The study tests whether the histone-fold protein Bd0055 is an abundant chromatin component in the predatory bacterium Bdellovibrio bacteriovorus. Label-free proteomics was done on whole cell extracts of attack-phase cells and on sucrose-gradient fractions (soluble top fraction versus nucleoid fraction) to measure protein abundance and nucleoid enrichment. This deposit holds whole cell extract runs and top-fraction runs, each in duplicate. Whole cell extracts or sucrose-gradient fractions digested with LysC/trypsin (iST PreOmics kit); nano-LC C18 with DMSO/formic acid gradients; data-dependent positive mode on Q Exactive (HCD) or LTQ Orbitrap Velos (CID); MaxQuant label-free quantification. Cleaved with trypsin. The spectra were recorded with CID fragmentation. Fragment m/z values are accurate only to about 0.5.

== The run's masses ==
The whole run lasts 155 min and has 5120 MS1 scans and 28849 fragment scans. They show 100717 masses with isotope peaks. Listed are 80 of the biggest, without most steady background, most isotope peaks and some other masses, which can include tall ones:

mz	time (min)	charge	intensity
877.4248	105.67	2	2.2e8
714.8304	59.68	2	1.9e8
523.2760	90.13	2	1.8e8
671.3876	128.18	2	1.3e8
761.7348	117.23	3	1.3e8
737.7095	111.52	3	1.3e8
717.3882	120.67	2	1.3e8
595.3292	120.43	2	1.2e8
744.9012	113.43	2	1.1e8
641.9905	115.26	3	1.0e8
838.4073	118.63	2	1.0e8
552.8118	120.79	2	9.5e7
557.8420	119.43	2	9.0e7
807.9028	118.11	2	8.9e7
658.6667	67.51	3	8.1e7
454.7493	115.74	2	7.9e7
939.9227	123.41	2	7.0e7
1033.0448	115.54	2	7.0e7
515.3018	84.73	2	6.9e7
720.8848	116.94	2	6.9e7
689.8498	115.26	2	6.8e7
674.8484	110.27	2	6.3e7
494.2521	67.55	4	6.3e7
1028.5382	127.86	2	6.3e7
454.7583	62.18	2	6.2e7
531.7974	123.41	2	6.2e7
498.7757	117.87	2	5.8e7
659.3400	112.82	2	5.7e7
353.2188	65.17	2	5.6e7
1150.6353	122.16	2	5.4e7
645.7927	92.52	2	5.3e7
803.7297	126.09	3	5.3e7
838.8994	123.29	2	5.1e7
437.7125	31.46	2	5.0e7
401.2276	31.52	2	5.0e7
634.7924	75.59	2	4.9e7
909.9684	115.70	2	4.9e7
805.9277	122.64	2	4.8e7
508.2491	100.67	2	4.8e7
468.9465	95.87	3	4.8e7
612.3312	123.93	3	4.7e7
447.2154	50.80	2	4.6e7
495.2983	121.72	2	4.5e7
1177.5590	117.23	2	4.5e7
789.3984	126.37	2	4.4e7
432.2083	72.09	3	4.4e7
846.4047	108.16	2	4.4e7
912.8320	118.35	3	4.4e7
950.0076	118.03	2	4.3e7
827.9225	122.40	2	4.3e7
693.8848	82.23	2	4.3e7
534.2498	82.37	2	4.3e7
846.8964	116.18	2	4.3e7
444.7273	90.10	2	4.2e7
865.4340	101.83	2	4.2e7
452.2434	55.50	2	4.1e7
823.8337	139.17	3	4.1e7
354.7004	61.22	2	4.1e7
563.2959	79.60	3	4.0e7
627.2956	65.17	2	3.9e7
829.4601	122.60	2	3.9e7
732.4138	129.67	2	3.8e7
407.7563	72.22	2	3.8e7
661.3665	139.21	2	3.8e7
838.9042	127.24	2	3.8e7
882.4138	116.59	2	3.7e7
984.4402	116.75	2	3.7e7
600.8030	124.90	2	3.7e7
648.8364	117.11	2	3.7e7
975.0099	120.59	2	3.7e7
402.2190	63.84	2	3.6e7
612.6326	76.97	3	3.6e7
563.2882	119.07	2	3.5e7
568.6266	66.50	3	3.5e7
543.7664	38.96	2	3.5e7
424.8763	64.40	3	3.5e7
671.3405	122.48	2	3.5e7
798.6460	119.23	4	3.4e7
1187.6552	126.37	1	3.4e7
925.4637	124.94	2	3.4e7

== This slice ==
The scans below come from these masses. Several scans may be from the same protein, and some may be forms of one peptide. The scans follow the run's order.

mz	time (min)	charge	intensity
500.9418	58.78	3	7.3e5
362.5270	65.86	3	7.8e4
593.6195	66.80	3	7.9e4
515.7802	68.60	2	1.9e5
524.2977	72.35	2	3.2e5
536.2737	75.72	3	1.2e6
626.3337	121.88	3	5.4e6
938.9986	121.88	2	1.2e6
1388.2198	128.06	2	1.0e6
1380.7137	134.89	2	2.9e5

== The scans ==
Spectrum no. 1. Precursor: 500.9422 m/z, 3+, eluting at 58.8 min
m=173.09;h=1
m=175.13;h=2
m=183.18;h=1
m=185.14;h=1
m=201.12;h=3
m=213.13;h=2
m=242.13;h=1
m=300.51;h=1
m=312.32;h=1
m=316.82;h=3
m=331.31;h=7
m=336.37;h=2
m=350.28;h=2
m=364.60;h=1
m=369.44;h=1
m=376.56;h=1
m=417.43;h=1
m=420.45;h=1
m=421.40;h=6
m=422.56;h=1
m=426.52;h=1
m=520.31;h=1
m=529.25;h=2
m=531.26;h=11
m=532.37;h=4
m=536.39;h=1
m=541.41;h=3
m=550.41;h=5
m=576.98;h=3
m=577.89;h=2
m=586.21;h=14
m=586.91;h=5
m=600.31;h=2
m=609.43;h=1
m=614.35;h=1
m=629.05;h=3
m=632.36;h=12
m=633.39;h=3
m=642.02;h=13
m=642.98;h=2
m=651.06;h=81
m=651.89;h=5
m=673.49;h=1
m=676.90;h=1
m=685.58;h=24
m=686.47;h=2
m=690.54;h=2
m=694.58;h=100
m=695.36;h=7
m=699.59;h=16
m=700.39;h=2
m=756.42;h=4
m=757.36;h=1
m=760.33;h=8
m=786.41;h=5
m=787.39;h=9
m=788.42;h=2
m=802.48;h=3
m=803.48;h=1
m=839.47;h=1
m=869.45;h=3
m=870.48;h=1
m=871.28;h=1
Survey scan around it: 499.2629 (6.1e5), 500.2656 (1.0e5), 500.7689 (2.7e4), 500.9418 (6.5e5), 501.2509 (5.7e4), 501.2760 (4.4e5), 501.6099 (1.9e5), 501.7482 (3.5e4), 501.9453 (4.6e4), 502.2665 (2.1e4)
Assigned peaks: y3 = 331.31, y5 = 531.26, y6 = 632.36, y6(2+) = 316.82, y8 = 802.48, y12(2+) = 651.06, y13(2+) = 694.58, b2 = 201.12, b5 = 600.31, b6 = 699.59, b7 = 756.42, b8 = 869.45, b10(2+) = 550.41, y12-18(2+) = 642.02, y13-18(2+) = 685.58, b10-18(2+) = 541.41, b11-18(2+) = 576.98, y11(2+) or b11(2+) = 586.21, y5 13C = 532.37, y6 13C = 633.39, b6 13C = 700.39, b7 13C = 757.36, y8 13C = 803.48, b8 13C = 870.48
Proposed sequence: ISENRVGLTEAGVR
Estimated probability: 0.50
Alternative assignments: ISENRVGITEAGVR, probability 0.50
These differ only by I and L, which have the same mass.

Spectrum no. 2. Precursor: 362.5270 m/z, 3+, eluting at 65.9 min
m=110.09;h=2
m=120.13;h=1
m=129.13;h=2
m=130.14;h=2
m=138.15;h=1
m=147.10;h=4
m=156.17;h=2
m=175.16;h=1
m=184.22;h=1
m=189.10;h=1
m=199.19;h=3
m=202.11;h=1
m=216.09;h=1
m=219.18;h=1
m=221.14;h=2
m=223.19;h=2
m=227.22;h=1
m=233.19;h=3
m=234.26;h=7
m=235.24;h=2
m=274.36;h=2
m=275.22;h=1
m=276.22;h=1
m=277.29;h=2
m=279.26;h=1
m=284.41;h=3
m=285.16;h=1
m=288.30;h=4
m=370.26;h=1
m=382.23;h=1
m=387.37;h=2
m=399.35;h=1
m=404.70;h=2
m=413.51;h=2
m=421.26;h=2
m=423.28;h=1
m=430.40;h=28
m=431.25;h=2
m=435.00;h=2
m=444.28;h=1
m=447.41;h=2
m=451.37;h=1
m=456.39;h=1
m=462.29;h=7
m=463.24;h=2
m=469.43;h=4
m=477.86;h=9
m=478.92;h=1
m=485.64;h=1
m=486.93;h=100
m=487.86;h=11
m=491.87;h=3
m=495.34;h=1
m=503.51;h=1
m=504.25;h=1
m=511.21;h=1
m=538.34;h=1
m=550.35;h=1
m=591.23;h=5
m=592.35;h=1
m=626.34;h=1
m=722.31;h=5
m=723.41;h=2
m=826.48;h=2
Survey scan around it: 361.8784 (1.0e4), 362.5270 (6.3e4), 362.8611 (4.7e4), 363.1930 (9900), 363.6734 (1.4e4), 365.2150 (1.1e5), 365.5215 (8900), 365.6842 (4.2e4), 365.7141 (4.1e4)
Assigned peaks: y1 = 147.10, y4 = 462.29, y5 = 591.23, y6 = 722.31, y7(2+) = 430.40, y8(2+) = 486.93, b7 = 826.48, y1-18 = 129.13, y7-18(2+) = 421.26, y8-18(2+) = 477.86, a2 = 199.19, Imm-H = 110.09, y4 13C = 463.24, y5 13C = 592.35, y6 13C = 723.41
Proposed sequence: LLHMEDSLK
Estimated probability: 0.99

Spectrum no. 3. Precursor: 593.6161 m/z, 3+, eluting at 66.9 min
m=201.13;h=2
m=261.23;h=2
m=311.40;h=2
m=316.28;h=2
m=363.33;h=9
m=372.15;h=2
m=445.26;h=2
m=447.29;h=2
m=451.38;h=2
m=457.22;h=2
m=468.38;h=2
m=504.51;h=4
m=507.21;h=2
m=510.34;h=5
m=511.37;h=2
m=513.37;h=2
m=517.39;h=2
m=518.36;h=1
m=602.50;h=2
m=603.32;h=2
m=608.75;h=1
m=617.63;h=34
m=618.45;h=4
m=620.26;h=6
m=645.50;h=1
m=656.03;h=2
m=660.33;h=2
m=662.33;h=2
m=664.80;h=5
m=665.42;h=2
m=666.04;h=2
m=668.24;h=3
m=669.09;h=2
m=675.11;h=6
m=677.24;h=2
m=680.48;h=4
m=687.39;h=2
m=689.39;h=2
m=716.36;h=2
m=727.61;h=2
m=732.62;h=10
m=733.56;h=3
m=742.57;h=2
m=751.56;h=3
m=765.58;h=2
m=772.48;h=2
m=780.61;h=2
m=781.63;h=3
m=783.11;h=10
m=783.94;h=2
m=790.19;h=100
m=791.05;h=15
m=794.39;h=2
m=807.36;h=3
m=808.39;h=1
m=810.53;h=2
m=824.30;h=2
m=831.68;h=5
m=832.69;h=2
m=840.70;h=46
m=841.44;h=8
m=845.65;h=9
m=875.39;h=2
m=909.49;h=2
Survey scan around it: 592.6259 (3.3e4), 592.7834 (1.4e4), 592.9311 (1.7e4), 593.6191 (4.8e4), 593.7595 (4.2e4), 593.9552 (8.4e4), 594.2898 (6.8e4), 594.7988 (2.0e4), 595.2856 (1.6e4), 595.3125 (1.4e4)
Assigned peaks: y5 = 602.50, y7(2+) = 447.29, y8(2+) = 504.51, y10(2+) = 617.63, y11(2+) = 675.11, y12(2+) = 732.62, y13(2+) = 790.19, y14(2+) = 840.70
Proposed sequence: VTDDDPENKYEVLNK
Estimated probability: 0.90

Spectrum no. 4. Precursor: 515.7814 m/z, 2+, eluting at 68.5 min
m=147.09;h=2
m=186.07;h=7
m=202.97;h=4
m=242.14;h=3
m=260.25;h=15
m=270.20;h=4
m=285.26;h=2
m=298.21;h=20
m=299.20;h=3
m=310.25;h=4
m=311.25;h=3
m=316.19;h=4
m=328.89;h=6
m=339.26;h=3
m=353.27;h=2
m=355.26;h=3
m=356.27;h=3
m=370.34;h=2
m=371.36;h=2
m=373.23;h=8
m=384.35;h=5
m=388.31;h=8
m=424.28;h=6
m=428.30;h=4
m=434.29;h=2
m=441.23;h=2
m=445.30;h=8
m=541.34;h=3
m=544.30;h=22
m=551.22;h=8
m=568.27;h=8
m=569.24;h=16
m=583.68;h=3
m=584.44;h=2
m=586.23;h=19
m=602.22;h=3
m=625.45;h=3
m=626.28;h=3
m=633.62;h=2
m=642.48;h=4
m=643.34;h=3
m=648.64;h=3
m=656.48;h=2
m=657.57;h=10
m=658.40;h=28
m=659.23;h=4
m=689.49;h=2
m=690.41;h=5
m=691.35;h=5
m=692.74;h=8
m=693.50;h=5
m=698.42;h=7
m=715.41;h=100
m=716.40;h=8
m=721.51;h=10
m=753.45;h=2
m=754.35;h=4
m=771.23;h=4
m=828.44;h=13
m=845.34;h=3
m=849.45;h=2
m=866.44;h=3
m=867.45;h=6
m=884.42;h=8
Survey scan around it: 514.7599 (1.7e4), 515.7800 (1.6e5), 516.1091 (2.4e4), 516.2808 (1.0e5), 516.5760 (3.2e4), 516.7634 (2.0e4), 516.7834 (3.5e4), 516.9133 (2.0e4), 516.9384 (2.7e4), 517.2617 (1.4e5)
Assigned peaks: y1 = 147.09, y2 = 260.25, y3 = 388.31, y4 = 445.30, y5 = 544.30, y6 = 658.40, y7 = 715.41, y8 = 828.44, b2 = 202.97, b3 = 316.19, b4 = 373.23, b6 = 586.23, b7 = 643.34, b9 = 884.42, y3-18 = 370.34, y4-17 = 428.30, y7-17 = 698.42, b3-18 = 298.21, b4-18 = 355.26, b6-18 = 568.27, b6-17 = 569.24, b7-17 = 626.28, b8-18 = 753.45, b8-17 = 754.35, b9-18 = 866.44, b9-17 = 867.45, y6 13C = 659.23, y7 13C = 716.40
Proposed sequence: DSLGNVGQIK
Estimated probability: 0.99

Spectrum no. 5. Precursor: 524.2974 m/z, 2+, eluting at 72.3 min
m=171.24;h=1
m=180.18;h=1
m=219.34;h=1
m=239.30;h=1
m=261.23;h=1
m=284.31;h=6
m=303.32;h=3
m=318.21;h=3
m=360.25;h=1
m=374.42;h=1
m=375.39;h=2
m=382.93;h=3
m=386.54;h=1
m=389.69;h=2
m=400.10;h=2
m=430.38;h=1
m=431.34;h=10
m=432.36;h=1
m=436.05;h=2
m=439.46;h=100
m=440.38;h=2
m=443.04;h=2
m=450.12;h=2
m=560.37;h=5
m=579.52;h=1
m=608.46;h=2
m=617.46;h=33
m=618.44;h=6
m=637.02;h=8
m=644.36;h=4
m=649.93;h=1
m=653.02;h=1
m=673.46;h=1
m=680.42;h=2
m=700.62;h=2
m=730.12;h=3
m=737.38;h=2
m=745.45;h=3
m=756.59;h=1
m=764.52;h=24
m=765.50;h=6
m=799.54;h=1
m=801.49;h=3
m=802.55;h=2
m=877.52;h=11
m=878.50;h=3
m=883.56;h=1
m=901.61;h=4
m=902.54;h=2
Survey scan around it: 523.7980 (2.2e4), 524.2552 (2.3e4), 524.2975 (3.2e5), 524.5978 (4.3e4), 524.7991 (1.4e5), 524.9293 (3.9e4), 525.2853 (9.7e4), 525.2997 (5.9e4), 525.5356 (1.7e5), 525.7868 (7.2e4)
Assigned peaks: y3 = 303.32, y6 = 560.37, y7 = 617.46, y8 = 764.52, y8(2+) = 382.93, y9 = 877.52, y9(2+) = 439.46, b3 = 284.31, b4 = 431.34, b7 = 644.36, b8 = 745.45, b10 = 901.61, b4 13C = 432.36, y7 13C = 618.44, y8 13C = 765.50, y9 13C = 878.50, b10 13C = 902.54
Proposed sequence: GILM(ox)GGVTGVK
Estimated probability: 0.99

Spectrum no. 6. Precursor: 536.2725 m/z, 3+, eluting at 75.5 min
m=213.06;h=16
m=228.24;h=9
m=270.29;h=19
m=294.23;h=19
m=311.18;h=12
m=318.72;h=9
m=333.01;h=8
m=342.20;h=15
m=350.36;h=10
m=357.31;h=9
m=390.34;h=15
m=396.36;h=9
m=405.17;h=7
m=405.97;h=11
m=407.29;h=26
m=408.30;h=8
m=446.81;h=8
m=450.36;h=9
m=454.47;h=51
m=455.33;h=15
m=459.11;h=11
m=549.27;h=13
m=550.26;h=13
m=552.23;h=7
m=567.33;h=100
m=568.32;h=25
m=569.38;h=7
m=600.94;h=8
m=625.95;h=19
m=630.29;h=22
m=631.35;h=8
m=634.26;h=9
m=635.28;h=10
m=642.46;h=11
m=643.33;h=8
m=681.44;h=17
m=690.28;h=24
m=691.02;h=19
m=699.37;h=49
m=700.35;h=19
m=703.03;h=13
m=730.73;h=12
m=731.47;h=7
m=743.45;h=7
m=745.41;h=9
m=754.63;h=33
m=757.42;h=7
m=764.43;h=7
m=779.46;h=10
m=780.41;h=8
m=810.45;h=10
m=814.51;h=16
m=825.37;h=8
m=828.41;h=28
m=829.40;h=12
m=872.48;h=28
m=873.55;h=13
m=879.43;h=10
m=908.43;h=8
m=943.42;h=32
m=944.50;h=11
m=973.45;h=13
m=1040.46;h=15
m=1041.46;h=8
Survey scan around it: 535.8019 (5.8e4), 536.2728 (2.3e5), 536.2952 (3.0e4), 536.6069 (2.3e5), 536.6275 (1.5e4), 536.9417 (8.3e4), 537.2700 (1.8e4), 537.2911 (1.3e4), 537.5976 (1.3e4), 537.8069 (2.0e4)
Assigned peaks: y2 = 294.23, y3 = 407.29, y5 = 699.37, y5(2+) = 350.36, y6 = 828.41, y7 = 943.42, y8 = 1040.46, y10(2+) = 625.95, y11(2+) = 690.28, y12(2+) = 754.63, b2 = 228.24, b3 = 357.31, b5 = 567.33, b6(2+) = 333.01, b7 = 779.46, b7(2+) = 390.34, b8 = 908.43, b10(2+) = 600.94, b8(2+) or b4 = 454.47, y11-18(2+) or y5-18 = 681.44, y3 13C = 408.30, b5 13C = 568.32, y5 13C = 700.35, y6 13C = 829.40, y7 13C = 944.50, y8 13C = 1041.46
Proposed sequence: VKEPLPDEYELM(ox)K
Estimated probability: 0.99

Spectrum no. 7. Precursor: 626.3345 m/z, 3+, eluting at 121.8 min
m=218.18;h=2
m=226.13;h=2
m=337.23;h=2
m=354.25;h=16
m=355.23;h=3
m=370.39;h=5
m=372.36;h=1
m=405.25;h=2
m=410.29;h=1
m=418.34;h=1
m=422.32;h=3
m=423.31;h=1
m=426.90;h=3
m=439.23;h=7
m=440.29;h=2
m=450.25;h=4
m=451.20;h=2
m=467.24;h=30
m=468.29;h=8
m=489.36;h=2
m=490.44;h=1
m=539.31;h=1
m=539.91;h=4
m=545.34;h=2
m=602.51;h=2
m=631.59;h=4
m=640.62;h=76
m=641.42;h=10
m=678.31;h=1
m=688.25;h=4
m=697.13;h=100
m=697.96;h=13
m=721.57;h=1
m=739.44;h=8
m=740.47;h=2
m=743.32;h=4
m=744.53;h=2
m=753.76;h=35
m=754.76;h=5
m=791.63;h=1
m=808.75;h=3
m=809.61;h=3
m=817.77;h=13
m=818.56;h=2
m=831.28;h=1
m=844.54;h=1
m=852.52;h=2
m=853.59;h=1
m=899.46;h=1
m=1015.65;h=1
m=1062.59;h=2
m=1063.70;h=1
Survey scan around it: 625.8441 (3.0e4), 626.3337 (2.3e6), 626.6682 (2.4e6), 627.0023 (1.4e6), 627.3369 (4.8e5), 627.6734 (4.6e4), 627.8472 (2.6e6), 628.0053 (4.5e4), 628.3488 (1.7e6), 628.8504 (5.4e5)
Assigned peaks: y7 = 739.44, y7(2+) = 370.39, y8 = 852.52, y8(2+) = 426.90, y11(2+) = 640.62, y12(2+) = 697.13, y13(2+) = 753.76, y14(2+) = 817.77, b2-18 = 226.13, b3-18 = 354.25, b4-18 = 467.24, b6-18 = 743.32, b3-18 13C = 355.23, y7 13C = 740.47, y8 13C = 853.59
Proposed sequence: ENQILYTYLHLAAEAK
Estimated probability: 0.99

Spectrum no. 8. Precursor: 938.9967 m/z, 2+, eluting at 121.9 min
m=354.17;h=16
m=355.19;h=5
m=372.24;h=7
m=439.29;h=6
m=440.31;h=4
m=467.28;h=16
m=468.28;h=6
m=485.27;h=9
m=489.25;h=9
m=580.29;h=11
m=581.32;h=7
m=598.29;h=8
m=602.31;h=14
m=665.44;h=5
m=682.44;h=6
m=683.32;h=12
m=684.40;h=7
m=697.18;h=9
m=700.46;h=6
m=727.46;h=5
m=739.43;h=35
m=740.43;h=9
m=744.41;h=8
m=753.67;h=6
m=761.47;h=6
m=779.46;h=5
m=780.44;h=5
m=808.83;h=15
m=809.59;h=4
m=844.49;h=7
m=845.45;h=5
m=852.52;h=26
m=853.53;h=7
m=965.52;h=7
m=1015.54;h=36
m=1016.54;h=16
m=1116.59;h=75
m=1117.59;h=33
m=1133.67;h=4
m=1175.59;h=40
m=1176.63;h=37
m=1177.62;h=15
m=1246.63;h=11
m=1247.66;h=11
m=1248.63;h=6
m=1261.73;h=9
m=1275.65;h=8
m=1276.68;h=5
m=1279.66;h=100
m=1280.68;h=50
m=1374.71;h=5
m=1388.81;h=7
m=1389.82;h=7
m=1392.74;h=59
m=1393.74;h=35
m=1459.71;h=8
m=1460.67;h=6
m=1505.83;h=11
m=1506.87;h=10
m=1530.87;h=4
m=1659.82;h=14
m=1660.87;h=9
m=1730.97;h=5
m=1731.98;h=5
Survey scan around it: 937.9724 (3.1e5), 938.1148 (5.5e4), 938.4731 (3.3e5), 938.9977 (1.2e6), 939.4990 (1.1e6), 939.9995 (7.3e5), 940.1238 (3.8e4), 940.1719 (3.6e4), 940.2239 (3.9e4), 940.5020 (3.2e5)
The same neutral mass as scan 7, in a different charge state and at about the same time. The peaks in common include scan 7's y7, y8, y12(2+) and y13(2+).
Assigned peaks: y5 = 489.25, y6 = 602.31, y7 = 739.43, y8 = 852.52, y9 = 1015.54, y10 = 1116.59, y11 = 1279.66, y12 = 1392.74, y12(2+) = 697.18, y13 = 1505.83, y13(2+) = 753.67, b3 = 372.24, b4 = 485.27, b5 = 598.29, b6 = 761.47, b10 = 1275.65, b11 = 1388.81, b12 = 1459.71, b13 = 1530.87, b14 = 1659.82, y11-18 = 1261.73, y12-18 = 1374.71, b3-18 = 354.17, b4-18 = 467.28, b5-18 = 580.29, b7-18 = 844.49, b6-17 or y13-18(2+) = 744.41, y7 13C = 740.43, y8 13C = 853.53, y9 13C = 1016.54, y10 13C = 1117.59, b10 13C = 1276.68, y11 13C = 1280.68, b11 13C = 1389.82, y12 13C = 1393.74, b12 13C = 1460.67, y13 13C = 1506.87, b14 13C = 1660.87
Proposed sequence: ENQILYTYLHLAAEAK
Estimated probability: 0.99

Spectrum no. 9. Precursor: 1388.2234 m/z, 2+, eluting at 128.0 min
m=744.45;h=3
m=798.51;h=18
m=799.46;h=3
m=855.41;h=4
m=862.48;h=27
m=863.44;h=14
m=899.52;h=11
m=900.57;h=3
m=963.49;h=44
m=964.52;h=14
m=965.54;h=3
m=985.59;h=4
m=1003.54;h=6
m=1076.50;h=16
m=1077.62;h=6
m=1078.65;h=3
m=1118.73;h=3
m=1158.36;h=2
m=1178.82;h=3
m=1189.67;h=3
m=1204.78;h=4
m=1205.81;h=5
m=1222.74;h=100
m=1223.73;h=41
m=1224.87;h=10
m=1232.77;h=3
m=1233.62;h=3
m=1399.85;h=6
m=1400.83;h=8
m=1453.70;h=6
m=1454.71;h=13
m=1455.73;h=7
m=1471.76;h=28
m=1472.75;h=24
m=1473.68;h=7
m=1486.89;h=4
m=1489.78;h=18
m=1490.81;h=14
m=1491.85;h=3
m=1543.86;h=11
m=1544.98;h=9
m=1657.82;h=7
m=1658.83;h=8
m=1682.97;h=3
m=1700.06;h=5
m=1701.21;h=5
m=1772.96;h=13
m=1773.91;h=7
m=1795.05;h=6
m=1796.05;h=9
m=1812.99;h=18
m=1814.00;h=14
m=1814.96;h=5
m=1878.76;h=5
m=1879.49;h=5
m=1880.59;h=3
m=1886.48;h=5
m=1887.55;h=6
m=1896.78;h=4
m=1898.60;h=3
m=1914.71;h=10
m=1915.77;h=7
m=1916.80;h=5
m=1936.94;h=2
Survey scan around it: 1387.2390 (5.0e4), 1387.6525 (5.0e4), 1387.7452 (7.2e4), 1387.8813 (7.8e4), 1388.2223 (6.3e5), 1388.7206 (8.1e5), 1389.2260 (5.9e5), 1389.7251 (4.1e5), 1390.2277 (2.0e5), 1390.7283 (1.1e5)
Assigned peaks: y8 = 862.48, y9 = 963.49, y10 = 1076.50, y11 = 1189.67, y13 = 1399.85, y14 = 1486.89, y15 = 1543.86, y16 = 1657.82, y17 = 1772.96, b9 = 1003.54, b10 = 1118.73, b11 = 1232.77, b14 = 1489.78, b16 = 1700.06, b17 = 1812.99, b7-18 = 744.45, b9-18 = 985.59, b14-18 = 1471.76, b16-17 = 1682.97, b17-18 = 1795.05, b17-17 = 1796.05, a11 = 1204.78, y8 13C = 863.44, y9 13C = 964.52, y10 13C = 1077.62, b14 13C = 1490.81, y15 13C = 1544.98, y16 13C = 1658.83, b16 13C = 1701.21, y17 13C = 1773.91, b17 13C = 1814.00
Proposed sequence: AIAYETIQLDNGSLPLLTPM(ox)SEVAGR
Estimated probability: 0.90

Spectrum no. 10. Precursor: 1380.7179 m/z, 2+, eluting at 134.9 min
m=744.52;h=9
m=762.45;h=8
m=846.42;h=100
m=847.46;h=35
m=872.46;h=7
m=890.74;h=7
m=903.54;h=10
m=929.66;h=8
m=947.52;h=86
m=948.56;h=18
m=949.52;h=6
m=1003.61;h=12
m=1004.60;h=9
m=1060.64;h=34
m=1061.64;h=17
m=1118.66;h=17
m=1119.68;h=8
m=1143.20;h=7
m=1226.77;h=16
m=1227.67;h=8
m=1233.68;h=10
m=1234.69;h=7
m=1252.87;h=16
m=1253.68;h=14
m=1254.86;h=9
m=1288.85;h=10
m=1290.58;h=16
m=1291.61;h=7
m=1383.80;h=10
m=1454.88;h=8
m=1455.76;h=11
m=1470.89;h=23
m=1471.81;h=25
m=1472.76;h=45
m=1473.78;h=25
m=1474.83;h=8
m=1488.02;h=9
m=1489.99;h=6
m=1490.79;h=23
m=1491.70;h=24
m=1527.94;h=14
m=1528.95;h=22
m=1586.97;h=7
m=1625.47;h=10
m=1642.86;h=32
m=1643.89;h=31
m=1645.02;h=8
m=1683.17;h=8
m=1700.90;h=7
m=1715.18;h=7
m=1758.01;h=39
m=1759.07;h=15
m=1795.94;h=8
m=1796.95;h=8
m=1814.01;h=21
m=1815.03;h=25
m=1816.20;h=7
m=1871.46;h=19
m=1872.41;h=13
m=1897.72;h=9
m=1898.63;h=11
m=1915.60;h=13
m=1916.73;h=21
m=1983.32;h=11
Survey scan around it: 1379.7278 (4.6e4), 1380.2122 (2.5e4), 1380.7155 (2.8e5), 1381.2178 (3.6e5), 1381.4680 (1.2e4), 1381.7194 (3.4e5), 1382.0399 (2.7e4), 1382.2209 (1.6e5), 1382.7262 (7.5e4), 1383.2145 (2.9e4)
Relative to scan 9, this peptide measures about 15.01 Da lighter. The peaks in common include scan 9's b9 and b10. Moved by the same mass: that scan's y16 to 1642.86, y17 to 1758.01.
Assigned peaks: y8 = 846.42, y9 = 947.52, y10 = 1060.64, y13 = 1383.80, y14 = 1470.89, y15 = 1527.94, y16 = 1642.86, y17 = 1758.01, y24(2+) = 1288.85, b7 = 762.45, b9 = 1003.61, b10 = 1118.66, b11 = 1233.68, b12 = 1290.58, b14 = 1490.79, b16 = 1700.90, b17 = 1814.01, b7-18 = 744.52, b8-18 = 872.46, b14-18 = 1472.76, b17-18 = 1795.94, y8 13C = 847.46, y9 13C = 948.56, b9 13C = 1004.60, y10 13C = 1061.64, b10 13C = 1119.68, b11 13C = 1234.69, b12 13C = 1291.61, y14 13C = 1471.81, b14 13C = 1491.70, y16 13C = 1643.89, y17 13C = 1759.07, b17 13C = 1815.03
Proposed sequence: AIAYETIQLDN(deam)GSLPLLTPMSEVAGR
Estimated probability: 0.98

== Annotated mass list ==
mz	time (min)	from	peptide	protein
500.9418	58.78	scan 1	ISENRVGLTEAGVR (I or L uncertain)	alaDH
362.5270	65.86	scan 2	LLHMEDSLK	clpB
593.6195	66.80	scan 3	VTDDDPENKYEVLNK	clpB
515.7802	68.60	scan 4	DSLGNVGQIK	Putative Pirin-related protein (Q6MID5)
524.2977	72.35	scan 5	GILM(ox)GGVTGVK	alaDH
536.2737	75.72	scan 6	VKEPLPDEYELM(ox)K	alaDH
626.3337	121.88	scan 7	ENQILYTYLHLAAEAK	alaDH
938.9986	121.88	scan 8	ENQILYTYLHLAAEAK	alaDH
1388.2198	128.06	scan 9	AIAYETIQLDNGSLPLLTPM(ox)SEVAGR	alaDH
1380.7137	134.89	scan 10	AIAYETIQLDN(deam)GSLPLLTPMSEVAGR	alaDH

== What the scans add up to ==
- Scans 1, 5, 6, 7, 8, 9 and 10: 5 peptides of Alanine dehydrogenase (alaDH, Q6MKC3). These scans cover residues 11-24, 74-102, 114-139 and 157-167 of its 368 residues.
- Scans 2 and 3: 2 peptides of Chaperone protein ClpB (clpB, Q6MIV0). These scans cover residues 145-159 and 561-569 of its 855 residues.